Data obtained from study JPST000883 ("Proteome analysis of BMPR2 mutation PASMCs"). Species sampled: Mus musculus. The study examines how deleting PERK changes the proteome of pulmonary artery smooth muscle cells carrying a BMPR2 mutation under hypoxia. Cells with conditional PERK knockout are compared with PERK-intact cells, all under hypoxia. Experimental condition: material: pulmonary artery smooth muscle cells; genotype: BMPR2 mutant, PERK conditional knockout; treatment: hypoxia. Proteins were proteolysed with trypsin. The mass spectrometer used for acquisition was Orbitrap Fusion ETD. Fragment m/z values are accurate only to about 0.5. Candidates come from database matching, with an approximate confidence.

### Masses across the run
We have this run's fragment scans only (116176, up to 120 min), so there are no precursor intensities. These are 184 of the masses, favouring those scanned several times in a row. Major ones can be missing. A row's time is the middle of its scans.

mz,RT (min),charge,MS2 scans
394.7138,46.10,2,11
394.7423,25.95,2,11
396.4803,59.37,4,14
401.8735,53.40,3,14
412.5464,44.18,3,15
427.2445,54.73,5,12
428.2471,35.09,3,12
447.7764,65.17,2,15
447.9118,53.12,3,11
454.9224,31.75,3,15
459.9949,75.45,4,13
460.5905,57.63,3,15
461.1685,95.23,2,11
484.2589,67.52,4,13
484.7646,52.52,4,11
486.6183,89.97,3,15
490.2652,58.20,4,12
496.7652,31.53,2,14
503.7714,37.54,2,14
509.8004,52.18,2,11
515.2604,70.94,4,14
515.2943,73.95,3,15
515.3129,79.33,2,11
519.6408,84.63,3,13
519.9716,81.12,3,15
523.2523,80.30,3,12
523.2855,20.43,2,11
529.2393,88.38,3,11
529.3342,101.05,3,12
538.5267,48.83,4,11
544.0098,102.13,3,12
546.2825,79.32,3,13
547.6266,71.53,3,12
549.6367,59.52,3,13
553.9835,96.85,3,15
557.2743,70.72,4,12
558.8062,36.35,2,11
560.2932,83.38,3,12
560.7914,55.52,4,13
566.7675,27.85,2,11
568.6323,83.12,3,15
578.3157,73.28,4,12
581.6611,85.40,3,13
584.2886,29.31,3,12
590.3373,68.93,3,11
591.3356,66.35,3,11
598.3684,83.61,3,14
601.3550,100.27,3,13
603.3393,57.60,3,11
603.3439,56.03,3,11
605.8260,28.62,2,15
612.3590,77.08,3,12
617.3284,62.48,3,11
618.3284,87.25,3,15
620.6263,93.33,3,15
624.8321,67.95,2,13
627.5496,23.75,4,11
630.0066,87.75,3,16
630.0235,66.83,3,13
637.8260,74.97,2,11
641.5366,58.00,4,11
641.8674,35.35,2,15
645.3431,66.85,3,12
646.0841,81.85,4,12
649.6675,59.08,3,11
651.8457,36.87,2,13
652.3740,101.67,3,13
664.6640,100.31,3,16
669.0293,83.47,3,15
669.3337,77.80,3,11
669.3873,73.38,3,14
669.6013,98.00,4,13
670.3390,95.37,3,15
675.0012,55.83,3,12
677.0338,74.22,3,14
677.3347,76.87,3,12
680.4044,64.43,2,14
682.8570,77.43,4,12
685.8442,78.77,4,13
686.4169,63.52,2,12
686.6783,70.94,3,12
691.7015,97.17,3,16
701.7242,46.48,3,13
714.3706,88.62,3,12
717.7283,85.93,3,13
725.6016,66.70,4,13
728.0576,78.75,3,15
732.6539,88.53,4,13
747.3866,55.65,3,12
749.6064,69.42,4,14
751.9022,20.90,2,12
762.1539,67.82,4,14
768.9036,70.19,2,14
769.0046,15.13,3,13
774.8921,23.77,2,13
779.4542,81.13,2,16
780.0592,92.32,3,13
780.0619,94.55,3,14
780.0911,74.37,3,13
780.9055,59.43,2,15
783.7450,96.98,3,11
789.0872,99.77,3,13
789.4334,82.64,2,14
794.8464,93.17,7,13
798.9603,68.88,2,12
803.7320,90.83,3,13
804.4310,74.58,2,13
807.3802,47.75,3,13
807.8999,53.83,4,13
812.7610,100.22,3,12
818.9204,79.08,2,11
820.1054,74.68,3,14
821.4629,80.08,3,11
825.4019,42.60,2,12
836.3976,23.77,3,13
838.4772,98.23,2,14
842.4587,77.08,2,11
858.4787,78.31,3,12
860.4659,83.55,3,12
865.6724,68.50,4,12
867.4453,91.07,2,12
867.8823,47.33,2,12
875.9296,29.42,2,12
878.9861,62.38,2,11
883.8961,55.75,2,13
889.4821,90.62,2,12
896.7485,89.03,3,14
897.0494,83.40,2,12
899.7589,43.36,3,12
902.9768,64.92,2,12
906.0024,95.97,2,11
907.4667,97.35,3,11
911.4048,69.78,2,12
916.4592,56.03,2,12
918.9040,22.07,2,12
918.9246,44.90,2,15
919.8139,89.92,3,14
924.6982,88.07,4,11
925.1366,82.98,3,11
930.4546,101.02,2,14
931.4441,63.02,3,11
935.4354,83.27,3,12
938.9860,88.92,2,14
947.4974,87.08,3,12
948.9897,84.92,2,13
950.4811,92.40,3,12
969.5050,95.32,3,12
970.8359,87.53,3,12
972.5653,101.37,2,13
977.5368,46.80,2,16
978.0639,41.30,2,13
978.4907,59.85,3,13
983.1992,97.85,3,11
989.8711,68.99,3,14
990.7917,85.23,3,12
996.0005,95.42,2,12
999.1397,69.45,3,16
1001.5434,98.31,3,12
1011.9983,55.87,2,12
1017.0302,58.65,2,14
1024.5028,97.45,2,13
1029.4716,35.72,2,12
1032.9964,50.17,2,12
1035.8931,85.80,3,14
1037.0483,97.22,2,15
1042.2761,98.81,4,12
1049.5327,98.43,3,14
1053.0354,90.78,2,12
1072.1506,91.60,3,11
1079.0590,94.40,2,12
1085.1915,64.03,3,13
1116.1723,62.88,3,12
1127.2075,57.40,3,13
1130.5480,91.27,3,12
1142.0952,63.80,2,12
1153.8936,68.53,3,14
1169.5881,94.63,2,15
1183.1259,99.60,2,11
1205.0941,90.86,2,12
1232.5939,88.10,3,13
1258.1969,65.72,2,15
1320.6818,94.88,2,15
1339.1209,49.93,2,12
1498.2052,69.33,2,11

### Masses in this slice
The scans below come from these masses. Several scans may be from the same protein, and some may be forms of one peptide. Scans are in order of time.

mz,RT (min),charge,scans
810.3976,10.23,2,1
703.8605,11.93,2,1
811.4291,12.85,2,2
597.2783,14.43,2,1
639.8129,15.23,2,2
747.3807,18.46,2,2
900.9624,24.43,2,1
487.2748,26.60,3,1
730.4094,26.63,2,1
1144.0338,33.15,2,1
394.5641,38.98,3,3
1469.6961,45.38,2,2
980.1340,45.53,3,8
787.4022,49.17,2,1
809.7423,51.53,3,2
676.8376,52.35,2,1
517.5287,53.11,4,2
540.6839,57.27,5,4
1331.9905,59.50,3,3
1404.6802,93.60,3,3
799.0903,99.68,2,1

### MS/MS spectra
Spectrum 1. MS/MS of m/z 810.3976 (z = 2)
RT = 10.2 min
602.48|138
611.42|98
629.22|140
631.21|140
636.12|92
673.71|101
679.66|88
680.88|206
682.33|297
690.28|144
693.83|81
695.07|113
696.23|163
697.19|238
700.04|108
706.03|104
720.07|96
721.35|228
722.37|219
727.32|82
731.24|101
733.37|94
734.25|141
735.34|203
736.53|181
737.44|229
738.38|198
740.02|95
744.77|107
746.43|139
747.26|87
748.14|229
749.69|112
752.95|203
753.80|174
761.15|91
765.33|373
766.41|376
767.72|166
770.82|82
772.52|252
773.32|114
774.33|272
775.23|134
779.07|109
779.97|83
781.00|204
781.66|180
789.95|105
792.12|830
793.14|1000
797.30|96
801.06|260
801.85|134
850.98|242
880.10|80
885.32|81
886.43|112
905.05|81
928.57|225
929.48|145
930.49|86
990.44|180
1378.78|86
Plausible peptides: {"IQVDYDGHC(cam)KEKK": "strong"}
Protein: Follistatin-related protein 1 (Fstl1, Q62356)
Identified fragments:
774.33  b7-NH3
928.57  b8
929.48  b8 13C
734.25  b6
775.23  b7-NH3 13C
886.43  y7
1378.78  y11

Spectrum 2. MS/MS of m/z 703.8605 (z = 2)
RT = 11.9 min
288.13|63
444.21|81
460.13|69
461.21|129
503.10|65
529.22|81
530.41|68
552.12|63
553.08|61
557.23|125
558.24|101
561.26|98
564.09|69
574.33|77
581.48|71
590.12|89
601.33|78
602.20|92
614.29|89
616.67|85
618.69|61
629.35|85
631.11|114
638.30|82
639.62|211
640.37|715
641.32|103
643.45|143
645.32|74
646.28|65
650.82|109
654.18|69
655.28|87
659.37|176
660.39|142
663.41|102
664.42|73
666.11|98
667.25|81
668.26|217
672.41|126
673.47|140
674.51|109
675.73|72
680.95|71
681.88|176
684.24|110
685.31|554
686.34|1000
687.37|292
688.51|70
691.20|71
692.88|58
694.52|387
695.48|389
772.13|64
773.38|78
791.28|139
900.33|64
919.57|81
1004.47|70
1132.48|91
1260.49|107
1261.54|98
Plausible peptides: {"VADAMKQMQEKK": "very strong"}
Protein: Synaptic vesicle membrane protein VAT-1 homolog (Vat1, Q62465)
Identified fragments:
694.52  precursor-H2O++
791.28  y6
1260.49  b11
663.41  y5
561.26  y9++
1261.54  b11 13C
1132.48  b10
919.57  y7
773.38  y6-H2O
654.18  y11++
618.69  y10++

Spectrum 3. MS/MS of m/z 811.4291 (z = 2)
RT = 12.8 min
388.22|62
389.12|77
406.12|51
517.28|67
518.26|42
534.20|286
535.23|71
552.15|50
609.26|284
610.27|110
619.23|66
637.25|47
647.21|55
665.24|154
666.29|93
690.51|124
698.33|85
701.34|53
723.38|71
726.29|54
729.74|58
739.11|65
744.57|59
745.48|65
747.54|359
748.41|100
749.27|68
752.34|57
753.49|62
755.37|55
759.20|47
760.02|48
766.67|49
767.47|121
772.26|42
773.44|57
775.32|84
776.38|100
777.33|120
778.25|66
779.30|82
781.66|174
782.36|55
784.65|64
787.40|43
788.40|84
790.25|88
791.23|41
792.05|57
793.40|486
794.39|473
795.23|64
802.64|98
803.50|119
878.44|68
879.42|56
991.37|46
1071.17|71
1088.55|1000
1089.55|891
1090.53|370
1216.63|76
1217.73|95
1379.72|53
Plausible peptides: {"KNYKPIMQTTGNAR": "very strong"}
Protein: Neutral cholesterol ester hydrolase 1 (Nceh1, Q8BLF1)
Identified fragments:
1088.55  y10
747.54  y7 or y13++
534.20  b4
609.26  y11++
690.51  y12++
802.64  precursor-H2O++
389.12  b3-NH3
1216.63  y11
535.23  b4 13C
878.44  y8
517.28  b4-NH3
619.23  y6
388.22  b3-H2O
744.57  b6
726.29  b6-H2O
1379.72  y12
406.12  b3
991.37  y9

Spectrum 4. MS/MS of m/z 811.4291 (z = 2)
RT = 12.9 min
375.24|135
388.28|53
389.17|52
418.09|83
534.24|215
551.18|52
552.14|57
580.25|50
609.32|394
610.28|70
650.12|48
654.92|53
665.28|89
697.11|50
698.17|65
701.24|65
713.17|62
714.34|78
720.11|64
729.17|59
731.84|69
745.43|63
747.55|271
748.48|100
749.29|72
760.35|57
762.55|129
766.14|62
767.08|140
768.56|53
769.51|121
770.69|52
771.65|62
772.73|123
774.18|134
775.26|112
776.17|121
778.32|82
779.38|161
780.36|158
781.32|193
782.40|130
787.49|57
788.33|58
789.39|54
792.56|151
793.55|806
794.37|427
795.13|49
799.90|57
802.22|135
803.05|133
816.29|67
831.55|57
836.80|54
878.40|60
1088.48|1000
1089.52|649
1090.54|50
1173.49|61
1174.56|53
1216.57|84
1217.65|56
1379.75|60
The same precursor as scan 3 and at about the same time. Shared peaks include that scan's b4, y8, y10, y11, y11++ and y12.
Plausible peptides: {"KNYKPIMQTTGNAR": "strong"}
Protein: Neutral cholesterol ester hydrolase 1 (Nceh1, Q8BLF1)
Identified fragments:
1088.48  y10
1089.52  y10 13C
609.32  y11++
747.55  y13++ or y7
534.24  b4
802.22  precursor-H2O++
1216.57  y11
878.40  y8
1379.75  y12
729.17  y7-H2O
1217.65  y11 13C
388.28  b3-H2O

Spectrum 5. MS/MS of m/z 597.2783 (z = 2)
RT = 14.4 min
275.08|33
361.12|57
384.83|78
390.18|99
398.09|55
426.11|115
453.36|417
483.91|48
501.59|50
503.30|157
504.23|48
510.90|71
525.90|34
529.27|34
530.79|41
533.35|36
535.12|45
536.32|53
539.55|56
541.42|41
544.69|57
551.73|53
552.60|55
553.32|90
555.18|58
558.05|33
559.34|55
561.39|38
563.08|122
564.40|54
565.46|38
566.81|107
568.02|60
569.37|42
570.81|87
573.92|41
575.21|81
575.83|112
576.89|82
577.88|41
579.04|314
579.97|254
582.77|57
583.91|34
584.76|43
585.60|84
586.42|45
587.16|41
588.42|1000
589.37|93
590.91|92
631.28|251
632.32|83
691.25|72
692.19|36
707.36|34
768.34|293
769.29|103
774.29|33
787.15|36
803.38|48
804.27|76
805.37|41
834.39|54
Plausible peptides: {"(ac)-MDHHQLGTGR": "very strong"}
Protein: NEDD4 family-interacting protein 2 (Ndfip2, Q91ZP6)
Identified fragments:
588.42  precursor-H2O++
453.36  y8++
768.34  y7
631.28  y6
503.30  y5
563.08  b4
426.11  b3
769.29  y7 13C
390.18  y4
632.32  y6 13C
804.27  b6
691.25  b5
398.09  a3
504.23  y5 13C
535.12  a4
805.37  b6 13C
692.19  b5 13C

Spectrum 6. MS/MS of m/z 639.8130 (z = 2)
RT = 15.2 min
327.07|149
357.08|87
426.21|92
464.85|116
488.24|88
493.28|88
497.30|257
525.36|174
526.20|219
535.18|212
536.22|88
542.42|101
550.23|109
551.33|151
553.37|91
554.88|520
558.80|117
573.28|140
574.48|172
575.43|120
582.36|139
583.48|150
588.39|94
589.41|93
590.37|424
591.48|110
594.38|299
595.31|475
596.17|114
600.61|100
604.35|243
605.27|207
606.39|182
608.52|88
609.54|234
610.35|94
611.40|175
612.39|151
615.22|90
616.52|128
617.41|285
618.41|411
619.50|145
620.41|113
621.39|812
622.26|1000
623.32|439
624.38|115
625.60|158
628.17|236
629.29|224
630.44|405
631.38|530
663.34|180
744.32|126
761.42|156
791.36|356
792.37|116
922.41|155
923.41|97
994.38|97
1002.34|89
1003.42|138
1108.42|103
Compared with scan 2, the neutral mass is about 128.10 Da lighter. Moved by the same mass, divided by the ion's charge: scan 2's y5 to 535.18 (y4 here), y6 to 663.34 (y5 here), y7 to 791.36 (y6 here), y9++ to 497.30 (y8++ here), y10++ to 554.88 (y9++ here).
Plausible peptides: {"VADAMKQMQEK": "very strong"}
Protein: Synaptic vesicle membrane protein VAT-1 homolog (Vat1, Q62465)
Identified fragments:
554.88  y9++
590.37  y10++
630.44  precursor-H2O++
791.36  y6
497.30  y8++
535.18  y4
663.34  y5
922.41  y7
1003.42  b9
744.32  b7
792.37  y6 13C
1108.42  y9
923.41  y7 13C
488.24  b5
536.22  y4 13C
357.08  b4

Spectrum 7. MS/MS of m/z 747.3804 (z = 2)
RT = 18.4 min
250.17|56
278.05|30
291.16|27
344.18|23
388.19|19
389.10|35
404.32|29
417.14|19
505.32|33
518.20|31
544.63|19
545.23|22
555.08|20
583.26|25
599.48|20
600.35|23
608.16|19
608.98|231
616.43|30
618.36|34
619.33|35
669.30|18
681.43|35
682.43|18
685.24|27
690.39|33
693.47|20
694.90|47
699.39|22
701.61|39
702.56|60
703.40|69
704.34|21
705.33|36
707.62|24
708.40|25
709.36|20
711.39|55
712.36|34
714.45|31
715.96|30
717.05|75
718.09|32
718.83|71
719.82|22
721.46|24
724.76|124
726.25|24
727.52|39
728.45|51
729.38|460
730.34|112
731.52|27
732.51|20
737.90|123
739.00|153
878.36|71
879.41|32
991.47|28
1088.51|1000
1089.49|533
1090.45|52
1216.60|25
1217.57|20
Compared with scan 3, the neutral mass is about 128.10 Da lighter. Shared peaks include scan 3's y6, y8, y9, y10, y11, y11++ and y12++. Moved by the same mass: that scan's b3 to 278.05 (b2 here), b6 to 616.43 (b5 here).
Plausible peptides: {"NYKPIMQTTGNAR": "very strong"}
Protein: Neutral cholesterol ester hydrolase 1 (Nceh1, Q8BLF1)
Identified fragments:
1088.51  y10
1089.49  y10 13C
729.38  b6-H2O
608.98  y11++
737.90  precursor-H2O++
878.36  y8
250.17  a2
389.10  b3-NH3
619.33  y6
690.39  y12++
879.41  y8 13C
518.20  y5
278.05  b2
616.43  b5
991.47  y9
1216.60  y11
1217.57  y11 13C
388.19  b3-H2O
417.14  y4

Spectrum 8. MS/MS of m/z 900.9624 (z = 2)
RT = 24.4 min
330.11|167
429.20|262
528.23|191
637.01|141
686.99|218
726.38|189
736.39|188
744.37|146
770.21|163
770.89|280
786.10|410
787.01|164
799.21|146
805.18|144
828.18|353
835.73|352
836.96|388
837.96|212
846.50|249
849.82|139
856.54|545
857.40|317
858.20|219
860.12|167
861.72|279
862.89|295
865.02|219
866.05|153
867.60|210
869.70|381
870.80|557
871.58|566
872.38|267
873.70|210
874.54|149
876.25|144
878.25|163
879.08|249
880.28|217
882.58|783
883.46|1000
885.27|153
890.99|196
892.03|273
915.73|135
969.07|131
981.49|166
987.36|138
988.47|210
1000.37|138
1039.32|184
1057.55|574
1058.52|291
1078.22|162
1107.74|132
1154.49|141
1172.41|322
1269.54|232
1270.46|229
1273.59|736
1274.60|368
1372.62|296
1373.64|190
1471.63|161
Plausible peptides: {"VMVVVTDGESHDGSKLK": "very strong"}
Protein: Integrin alpha-2 (Itga2, Q62469)
Identified fragments:
1273.59  y12
1057.55  y10
871.58  y8
786.10  y15++
1274.60  y12 13C
828.18  b16++
1172.41  y11
1372.62  y13
1058.52  y10 13C
892.03  precursor-H2O++
429.20  b4
1269.54  b12
1270.46  b12 13C
686.99  y13++
528.23  b5
1373.64  y13 13C
726.38  b7-H2O
736.39  y14++
330.11  b3
1471.63  y14
744.37  b7
1154.49  b11
1000.37  y9

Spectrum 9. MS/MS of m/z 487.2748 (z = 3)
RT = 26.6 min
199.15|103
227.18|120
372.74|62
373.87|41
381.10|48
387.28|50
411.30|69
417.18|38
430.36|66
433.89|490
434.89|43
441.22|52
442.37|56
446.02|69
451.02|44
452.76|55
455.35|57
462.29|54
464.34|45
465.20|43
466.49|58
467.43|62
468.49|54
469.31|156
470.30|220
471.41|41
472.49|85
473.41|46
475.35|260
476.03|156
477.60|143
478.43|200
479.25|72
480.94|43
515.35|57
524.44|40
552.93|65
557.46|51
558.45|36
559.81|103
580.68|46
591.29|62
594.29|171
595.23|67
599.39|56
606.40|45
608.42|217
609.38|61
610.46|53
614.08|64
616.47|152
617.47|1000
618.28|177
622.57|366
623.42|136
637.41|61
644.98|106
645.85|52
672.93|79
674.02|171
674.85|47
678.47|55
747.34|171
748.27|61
Plausible peptides: {"LLEDKGTSTQLVR": "very strong"}
Protein: Cell cycle progression protein 1 (Ccpg1, Q640L3)
Identified fragments:
617.47  y11++
608.42  y11-H2O++
594.29  b11++
674.02  y12++
616.47  y5
227.18  b2
199.15  a2
515.35  y4
387.28  y3

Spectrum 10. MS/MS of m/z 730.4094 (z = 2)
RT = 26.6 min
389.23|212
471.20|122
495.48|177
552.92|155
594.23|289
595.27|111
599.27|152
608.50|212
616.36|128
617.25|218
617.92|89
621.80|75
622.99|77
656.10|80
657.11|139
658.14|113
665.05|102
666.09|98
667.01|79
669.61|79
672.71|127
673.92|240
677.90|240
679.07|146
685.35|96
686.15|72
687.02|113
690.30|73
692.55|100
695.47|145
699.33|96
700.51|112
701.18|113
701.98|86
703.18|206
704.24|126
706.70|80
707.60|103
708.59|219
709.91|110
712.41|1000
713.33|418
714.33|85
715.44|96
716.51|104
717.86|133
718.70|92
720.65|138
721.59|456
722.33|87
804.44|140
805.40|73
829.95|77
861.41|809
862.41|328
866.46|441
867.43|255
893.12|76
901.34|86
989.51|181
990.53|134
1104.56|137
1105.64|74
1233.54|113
The same neutral mass as scan 9, at another charge and at about the same time. The peaks in common include scan 9's y5, y11++ and y12++.
Plausible peptides: {"LLEDKGTSTQLVR": "very strong"}
Protein: Cell cycle progression protein 1 (Ccpg1, Q640L3)
Identified fragments:
861.41  y8
721.59  precursor-H2O++
862.41  y8 13C
673.92  y12++
617.25  y11++
989.51  y9
552.92  y10++
599.27  b5
804.44  y7
1104.56  y10
990.53  y9 13C
616.36  y5
471.20  b4
1233.54  y11
685.35  y6-H2O
1105.64  y10 13C
805.40  y7 13C

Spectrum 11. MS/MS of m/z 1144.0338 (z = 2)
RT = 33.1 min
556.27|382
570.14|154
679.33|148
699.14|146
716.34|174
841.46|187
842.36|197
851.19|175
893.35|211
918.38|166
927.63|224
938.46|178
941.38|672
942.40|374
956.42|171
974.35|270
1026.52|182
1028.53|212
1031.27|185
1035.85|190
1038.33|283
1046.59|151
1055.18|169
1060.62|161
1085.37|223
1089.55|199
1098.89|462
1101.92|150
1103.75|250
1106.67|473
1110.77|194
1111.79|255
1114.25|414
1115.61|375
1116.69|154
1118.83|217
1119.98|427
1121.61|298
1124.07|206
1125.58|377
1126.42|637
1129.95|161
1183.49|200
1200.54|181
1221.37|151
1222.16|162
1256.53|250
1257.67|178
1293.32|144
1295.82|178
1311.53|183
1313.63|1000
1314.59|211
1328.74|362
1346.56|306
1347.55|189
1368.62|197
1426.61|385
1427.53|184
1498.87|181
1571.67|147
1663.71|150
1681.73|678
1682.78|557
Plausible peptides: {"SSSSGAEPSALGGGGGSPGAC(cam)PALGAK": "strong"}
Protein: Reticulon-3 (Rtn3, Q9ES97)
Identified fragments:
1313.63  y16
1681.73  y20
941.38  y10
1682.78  y20 13C
1426.61  y17
556.27  y6
942.40  y10 13C
1346.56  b17
974.35  b11
1256.53  y15
1085.37  y12
1028.53  y11
1314.59  y16 13C
1347.55  b17 13C
841.46  y20++
1031.27  b12
1427.53  y17 13C
1257.67  y15 13C
716.34  y7
956.42  b11-H2O
1663.71  y20-H2O
1571.67  b20

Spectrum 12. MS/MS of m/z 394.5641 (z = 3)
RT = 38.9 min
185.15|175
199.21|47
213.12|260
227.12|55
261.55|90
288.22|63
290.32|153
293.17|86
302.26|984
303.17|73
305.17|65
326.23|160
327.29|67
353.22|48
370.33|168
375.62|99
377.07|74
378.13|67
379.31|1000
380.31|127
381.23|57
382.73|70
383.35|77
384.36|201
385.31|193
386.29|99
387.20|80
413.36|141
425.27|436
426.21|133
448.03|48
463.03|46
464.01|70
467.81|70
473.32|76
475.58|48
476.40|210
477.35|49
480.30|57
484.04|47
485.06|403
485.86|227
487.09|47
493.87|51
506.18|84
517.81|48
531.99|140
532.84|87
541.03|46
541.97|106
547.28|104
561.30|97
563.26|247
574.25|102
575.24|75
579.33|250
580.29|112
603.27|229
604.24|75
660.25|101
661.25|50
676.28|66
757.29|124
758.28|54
Plausible peptides: {"VLLVPGPEKET": "very strong"}
Protein: Synaptic vesicle membrane protein VAT-1 homolog (Vat1, Q62465)
Identified fragments:
379.31  y7++
302.26  y5++
425.27  b4
485.06  y9++
213.12  b2
579.33  b6
603.27  y5
476.40  y9-H2O++
185.15  a2
370.33  y7-H2O++
326.23  b3
290.32  b6++
531.99  b10++
426.21  b4 13C
757.29  y7
580.29  b6 13C
541.97  y10++
660.25  y6
561.30  b6-H2O
261.55  b5++
506.18  y4
604.24  y5 13C
377.07  y3
758.28  y7 13C
661.25  y6 13C

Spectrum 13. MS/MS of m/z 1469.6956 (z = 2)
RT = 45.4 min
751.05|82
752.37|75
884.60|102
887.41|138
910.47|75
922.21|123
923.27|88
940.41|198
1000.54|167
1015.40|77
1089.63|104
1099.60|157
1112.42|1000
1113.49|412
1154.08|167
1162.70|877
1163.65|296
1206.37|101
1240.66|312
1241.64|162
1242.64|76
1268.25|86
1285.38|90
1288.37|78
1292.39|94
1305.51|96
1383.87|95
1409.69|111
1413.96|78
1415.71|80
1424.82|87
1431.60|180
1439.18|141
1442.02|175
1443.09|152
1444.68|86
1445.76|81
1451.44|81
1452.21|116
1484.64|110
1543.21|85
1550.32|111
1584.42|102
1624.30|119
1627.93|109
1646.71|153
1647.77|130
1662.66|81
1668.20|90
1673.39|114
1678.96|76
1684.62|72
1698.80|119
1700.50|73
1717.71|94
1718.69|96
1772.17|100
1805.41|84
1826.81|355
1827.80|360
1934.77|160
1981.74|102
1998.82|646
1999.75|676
Plausible peptides: {"LSLEGDHSTPPSAYGSVKPYTNFDAER": "strong"}
Protein: Annexin A2 (Anxa2, P07356)
Identified fragments:
1112.42  y9
1162.70  y21++
1999.75  y18 13C
1998.82  y18
1113.49  y9 13C
1827.80  b18 13C
1826.81  b18
1240.66  y10
940.41  b9
1241.64  y10 13C
1646.71  y14
1647.77  y14 13C
1698.80  b17
1409.69  y12-NH3
1484.64  a15
1718.69  y15 13C
1717.71  y15
1015.40  y8
752.37  b7

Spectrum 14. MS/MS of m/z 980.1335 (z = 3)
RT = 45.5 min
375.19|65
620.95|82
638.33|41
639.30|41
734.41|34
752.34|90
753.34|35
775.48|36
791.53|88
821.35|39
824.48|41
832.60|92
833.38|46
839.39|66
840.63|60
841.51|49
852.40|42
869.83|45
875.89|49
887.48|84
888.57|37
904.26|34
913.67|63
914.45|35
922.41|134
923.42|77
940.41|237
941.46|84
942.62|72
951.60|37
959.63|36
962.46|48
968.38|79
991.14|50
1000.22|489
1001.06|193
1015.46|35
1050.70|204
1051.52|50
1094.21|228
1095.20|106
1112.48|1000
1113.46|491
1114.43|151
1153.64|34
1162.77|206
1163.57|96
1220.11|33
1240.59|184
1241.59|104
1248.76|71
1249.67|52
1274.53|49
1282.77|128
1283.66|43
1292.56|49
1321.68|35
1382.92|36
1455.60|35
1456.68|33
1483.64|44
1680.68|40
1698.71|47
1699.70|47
Same neutral mass as scan 13, at another charge and at about the same time. Recurring here: scan 13's b7, b9, b17, y8, y9, y10 and y21++.
Plausible peptides: {"LSLEGDHSTPPSAYGSVKPYTNFDAER": "very strong"}
Protein: Annexin A2 (Anxa2, P07356)
Identified fragments:
1112.48  y9
1113.46  y9 13C
1000.22  y18++
940.41  b9
1094.21  y20++
1162.77  y21++
1050.70  y19++
1240.59  y10
922.41  b9-H2O or b26+++
1282.77  b24++
1241.59  y10 13C
752.34  b7
791.53  b16-H2O++
941.46  b9 13C
620.95  y10++
1248.76  y23++
839.39  b8
375.19  y3
1292.56  b13
875.89  y24+++
962.46  b19++
1699.70  b17 13C
1698.71  b17
1483.64  y13
852.40  y7
1680.68  b17-H2O
821.35  b8-H2O
951.60  y17++
1382.92  b26++
753.34  b7 13C
1455.60  b14
1015.46  y8
1321.68  y11-H2O
1153.64  y21-H2O++
1220.11  y22++
1456.68  b14 13C

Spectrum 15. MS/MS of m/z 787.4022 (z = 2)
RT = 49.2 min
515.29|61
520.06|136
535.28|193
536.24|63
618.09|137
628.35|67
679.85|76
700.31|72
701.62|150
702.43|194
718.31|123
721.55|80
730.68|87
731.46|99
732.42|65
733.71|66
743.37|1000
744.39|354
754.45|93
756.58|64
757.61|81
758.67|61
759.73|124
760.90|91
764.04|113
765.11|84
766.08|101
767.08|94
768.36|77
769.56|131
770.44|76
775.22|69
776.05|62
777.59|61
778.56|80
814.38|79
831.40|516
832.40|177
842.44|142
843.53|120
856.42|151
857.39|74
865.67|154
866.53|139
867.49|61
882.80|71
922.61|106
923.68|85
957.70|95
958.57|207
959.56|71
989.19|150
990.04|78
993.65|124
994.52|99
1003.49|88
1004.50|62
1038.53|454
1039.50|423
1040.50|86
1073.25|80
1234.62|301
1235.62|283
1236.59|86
Plausible peptides: {"AELEQFIPGQAQSR": "weak"}
Protein: Cell cycle progression protein 1 (Ccpg1, Q640L3), if the peptide is right
Identified fragments:
743.37  y7
831.40  b7
744.39  y7 13C
832.40  b7 13C
856.42  y8
718.31  b6
1003.49  y9
778.56  precursor-H2O++
814.38  b7-NH3
857.39  y8 13C
700.31  b6-H2O
628.35  y6-H2O
1004.50  y9 13C

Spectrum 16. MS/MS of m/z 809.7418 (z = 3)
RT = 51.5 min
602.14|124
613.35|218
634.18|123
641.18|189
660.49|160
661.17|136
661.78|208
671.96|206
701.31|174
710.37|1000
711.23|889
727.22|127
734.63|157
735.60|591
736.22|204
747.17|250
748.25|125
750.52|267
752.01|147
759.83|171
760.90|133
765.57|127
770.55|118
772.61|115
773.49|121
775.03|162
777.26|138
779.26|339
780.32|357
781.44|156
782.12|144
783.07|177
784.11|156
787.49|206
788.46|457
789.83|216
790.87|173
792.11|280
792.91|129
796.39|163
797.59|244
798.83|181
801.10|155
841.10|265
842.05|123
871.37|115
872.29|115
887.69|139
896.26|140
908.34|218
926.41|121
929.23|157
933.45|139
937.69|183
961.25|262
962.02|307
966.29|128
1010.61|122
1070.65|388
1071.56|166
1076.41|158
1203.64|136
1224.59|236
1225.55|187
Plausible peptides: {"C(pyrocam)SEHHISIQKPSDVVNPLDLR": "moderate"}
Protein: Integrin alpha-2 (Itga2, Q62469), if the peptide is right
Identified fragments:
710.37  y6-NH3
1070.65  b19++
841.10  y15++
747.17  b6
797.59  y14++
1224.59  y11
613.35  y5
1225.55  y11 13C
752.01  b13++ or b20+++
1203.64  b10
966.29  y17++
727.22  y6
748.25  b6 13C
602.14  b10++
634.18  b5

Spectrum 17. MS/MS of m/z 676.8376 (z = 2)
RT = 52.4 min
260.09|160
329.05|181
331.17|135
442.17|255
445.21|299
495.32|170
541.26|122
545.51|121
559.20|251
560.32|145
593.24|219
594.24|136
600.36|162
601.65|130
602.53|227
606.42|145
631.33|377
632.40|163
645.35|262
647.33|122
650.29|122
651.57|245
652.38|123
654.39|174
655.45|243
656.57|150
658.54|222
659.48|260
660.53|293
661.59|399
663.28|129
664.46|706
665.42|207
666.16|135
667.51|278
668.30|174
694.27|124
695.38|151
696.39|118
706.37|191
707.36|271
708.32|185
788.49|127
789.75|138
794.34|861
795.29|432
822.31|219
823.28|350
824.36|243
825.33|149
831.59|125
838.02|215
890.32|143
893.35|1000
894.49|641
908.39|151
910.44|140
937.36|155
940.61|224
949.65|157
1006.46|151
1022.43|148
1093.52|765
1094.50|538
Plausible peptides: {"C(cam)VSIVYWNPSK": "very strong"}
Protein: C-type lectin domain family 6 member A (Clec6a, Q9JKF4)
Identified fragments:
893.35  y7
794.34  y6
1093.52  y9
894.49  y7 13C
1094.50  y9 13C
795.29  y6 13C
631.33  y5
445.21  y4
442.17  b4-H2O
559.20  b5
329.05  b3-H2O
632.40  y5 13C
260.09  b2
908.39  b7
1006.46  y8
1022.43  b8
890.32  b7-H2O
331.17  y3
541.26  b5-H2O

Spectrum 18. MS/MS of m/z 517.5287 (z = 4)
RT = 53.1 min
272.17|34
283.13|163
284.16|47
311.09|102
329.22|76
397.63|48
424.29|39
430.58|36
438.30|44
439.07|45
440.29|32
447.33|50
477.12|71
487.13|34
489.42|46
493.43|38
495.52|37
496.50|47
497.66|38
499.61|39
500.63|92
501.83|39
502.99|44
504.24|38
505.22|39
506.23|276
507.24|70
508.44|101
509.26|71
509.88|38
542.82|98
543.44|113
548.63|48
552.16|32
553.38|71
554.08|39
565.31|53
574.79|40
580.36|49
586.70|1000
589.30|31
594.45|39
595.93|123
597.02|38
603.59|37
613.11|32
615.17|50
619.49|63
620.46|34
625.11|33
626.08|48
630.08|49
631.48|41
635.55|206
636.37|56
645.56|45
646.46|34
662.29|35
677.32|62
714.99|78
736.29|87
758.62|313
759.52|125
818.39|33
Plausible peptides: {"YFLQPEVLDKYKVDPGR": "very strong"}
Protein: Neutral cholesterol ester hydrolase 1 (Nceh1, Q8BLF1)
Identified fragments:
586.70  y15+++
758.62  y13++
506.23  y13+++
635.55  y16+++
283.13  a2
595.93  y10++
543.44  y5
311.09  b2
329.22  y3
424.29  b3

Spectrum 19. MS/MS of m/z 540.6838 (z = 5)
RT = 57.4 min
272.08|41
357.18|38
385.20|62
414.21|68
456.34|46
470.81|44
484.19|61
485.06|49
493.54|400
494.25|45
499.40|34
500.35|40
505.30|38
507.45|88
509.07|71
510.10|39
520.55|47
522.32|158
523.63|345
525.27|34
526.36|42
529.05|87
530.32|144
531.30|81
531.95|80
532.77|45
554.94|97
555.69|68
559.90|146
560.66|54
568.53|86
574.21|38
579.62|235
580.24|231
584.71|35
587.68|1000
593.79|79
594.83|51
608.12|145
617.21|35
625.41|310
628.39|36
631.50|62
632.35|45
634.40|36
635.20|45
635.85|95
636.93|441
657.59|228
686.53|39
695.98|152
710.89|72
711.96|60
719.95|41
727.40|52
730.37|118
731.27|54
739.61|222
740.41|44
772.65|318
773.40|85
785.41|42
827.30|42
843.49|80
Plausible peptides: {"GVDIVMDPLGGSDTAKGYHLLKPMGK": "strong"}
Protein: Synaptic vesicle membrane protein VAT-1 homolog (Vat1, Q62465)
Identified fragments:
587.68  y17+++
772.65  y22+++
625.41  y18+++
657.59  y19+++
739.61  y21+++
695.98  y20+++
730.37  b7
568.53  y16+++
385.20  b4
484.19  b5
731.27  b7 13C
827.30  b8
272.08  b3

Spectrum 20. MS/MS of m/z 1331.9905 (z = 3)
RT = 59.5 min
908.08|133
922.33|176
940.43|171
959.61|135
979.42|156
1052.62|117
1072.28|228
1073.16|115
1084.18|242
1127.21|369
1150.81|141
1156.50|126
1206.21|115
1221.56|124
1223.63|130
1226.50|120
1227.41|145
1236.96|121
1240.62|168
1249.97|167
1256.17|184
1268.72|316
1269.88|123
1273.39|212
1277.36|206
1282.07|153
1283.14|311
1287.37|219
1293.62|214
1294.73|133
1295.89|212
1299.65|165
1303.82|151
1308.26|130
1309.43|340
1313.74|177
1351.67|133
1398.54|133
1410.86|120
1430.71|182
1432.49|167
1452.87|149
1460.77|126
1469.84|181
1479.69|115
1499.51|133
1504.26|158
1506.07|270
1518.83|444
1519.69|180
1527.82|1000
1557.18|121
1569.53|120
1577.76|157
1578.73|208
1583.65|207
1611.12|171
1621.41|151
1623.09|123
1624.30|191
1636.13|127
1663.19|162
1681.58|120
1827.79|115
Plausible peptides: {"LSLEGDHSTPPSAYGSVKPYTNFDAERDALN(deam)IETAVK": "very weak", "LSLEGDHSTPPSAYGSVKPYTN(deam)FDAERDALNIETAVK": "very weak", "LSLEGDHSTPPSAYGSVKPYTNFDAERDALNIETAVK at M+1": "very weak"}
Protein: Annexin A2 (Anxa2, P07356), if the peptide is right
Identified fragments, assuming the first:
1527.82  y28++
1127.21  y31+++
1309.43  b25-H2O++
1430.71  y13 or y26++
922.33  b26+++ or b9-H2O
940.43  b9
959.61  y9
1351.67  y24++
1460.77  b27++
1221.56  b12

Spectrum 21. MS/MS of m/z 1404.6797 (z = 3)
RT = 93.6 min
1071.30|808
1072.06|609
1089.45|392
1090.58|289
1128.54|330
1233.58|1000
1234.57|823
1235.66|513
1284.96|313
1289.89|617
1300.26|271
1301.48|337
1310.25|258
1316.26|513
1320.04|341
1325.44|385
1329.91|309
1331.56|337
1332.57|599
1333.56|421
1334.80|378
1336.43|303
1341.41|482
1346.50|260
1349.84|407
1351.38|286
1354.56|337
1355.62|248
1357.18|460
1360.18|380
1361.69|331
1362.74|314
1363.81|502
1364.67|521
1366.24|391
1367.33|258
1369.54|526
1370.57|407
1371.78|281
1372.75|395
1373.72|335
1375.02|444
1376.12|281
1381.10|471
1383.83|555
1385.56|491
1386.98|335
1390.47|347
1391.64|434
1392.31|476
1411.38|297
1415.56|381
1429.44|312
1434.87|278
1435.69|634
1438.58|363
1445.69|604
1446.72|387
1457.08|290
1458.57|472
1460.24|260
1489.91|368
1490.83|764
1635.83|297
Plausible peptides: {"IFSGPSSEQFGYSVQQLTNPQGN(deam)WLLVGSPWSGFPENR": "very weak", "IFSGPSSEQFGYSVQQLTN(deam)PQGNWLLVGSPWSGFPENR": "very weak", "IFSGPSSEQFGYSVQQLTNPQGNWLLVGSPWSGFPEN(deam)R": "very weak", "IFSGPSSEQFGYSVQQLTNPQ(deam)GNWLLVGSPWSGFPENR": "very weak"}
Same sequence; the site is what is uncertain.
Protein: Integrin alpha-2 (Itga2, Q62469), if the peptide is right
Identified fragments, assuming the first:
1233.58  y11
1445.69  y13
1332.57  y12
1363.81  y24++
1333.56  y12 13C
1089.45  y9
1446.72  y13 13C
1128.54  y20++
1457.08  y26++
1090.58  y9 13C

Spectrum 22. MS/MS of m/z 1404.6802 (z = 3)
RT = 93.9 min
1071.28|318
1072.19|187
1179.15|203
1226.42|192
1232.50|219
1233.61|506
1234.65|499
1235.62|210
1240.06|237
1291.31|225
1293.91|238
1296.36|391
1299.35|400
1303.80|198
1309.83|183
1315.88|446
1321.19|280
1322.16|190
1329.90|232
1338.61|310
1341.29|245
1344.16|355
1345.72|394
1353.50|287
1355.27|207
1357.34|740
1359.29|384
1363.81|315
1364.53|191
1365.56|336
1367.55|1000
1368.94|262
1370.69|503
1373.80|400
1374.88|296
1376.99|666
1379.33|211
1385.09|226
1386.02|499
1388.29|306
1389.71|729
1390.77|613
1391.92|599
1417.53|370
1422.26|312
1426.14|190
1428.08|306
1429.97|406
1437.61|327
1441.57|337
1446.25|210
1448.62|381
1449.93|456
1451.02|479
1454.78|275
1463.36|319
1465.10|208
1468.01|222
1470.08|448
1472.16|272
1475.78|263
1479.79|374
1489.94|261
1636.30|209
Plausible peptides: {"IFSGPSSEQFGYSVQQLTN(deam)PQGNWLLVGSPWSGFPENR": "very weak", "IFSGPSSEQFGYSVQQLTNPQGN(deam)WLLVGSPWSGFPENR": "very weak", "IFSGPSSEQFGYSVQQLTNPQGNWLLVGSPWSGFPEN(deam)R": "very weak"}
Same sequence; the site is what is uncertain.
Protein: Integrin alpha-2 (Itga2, Q62469), if the peptide is right
Identified fragments, assuming the first:
1233.61  y11
1071.28  y19++
1363.81  y24++
1179.15  y21++

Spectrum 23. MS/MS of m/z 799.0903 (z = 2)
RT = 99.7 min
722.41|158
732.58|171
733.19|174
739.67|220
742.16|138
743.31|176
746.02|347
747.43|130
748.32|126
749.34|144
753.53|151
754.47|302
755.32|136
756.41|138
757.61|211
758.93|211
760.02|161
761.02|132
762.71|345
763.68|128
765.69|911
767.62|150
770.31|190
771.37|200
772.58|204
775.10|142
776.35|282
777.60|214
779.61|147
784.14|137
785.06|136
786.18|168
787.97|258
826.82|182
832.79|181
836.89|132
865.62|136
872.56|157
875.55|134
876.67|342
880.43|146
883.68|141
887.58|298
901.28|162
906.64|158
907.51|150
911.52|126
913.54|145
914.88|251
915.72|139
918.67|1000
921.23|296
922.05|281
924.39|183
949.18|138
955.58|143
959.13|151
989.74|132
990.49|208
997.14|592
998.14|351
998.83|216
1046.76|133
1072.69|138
Plausible peptides: no reliable match

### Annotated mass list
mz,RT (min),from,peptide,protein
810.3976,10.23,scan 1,IQVDYDGHC(cam)KEKK,Fstl1
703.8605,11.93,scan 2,VADAMKQMQEKK,Vat1
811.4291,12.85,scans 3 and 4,KNYKPIMQTTGNAR,Nceh1
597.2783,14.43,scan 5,(ac)-MDHHQLGTGR,Ndfip2
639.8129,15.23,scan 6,VADAMKQMQEK,Vat1
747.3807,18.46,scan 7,NYKPIMQTTGNAR,Nceh1
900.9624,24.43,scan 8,VMVVVTDGESHDGSKLK,Itga2
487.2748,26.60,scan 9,LLEDKGTSTQLVR,Ccpg1
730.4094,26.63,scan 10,LLEDKGTSTQLVR,Ccpg1
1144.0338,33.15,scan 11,SSSSGAEPSALGGGGGSPGAC(cam)PALGAK,Rtn3
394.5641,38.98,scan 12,VLLVPGPEKET,Vat1
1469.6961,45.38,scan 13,LSLEGDHSTPPSAYGSVKPYTNFDAER,Anxa2
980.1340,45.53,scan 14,LSLEGDHSTPPSAYGSVKPYTNFDAER,Anxa2
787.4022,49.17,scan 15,AELEQFIPGQAQSR (uncertain),"Ccpg1, if the peptide is right"
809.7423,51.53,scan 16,C(pyrocam)SEHHISIQKPSDVVNPLDLR (uncertain),"Itga2, if the peptide is right"
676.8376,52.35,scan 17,C(cam)VSIVYWNPSK,Clec6a
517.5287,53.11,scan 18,YFLQPEVLDKYKVDPGR,Nceh1
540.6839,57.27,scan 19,GVDIVMDPLGGSDTAKGYHLLKPMGK,Vat1
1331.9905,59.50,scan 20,LSLEGDHSTPPSAYGSVKPYTNFDAERDALN(deam)IETAVK (only a guess),"Anxa2, if the peptide is right"
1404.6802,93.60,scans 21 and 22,IFSGPSSEQFGYSVQQLTNPQGN(deam)WLLVGSPWSGFPENR (only a guess),"Itga2, if the peptide is right"
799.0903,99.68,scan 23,not assigned,-

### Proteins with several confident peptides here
- Scans 2, 6, 12 and 19: 4 peptides of Synaptic vesicle membrane protein VAT-1 homolog (Vat1, Q62465). These scans cover residues 269-294, 380-391 and 396-406 of its 406 residues.
- Scans 3, 4, 7 and 18: 3 peptides of Neutral cholesterol ester hydrolase 1 (Nceh1, Q8BLF1). These scans cover residues 168-184 and 298-311 of its 408 residues.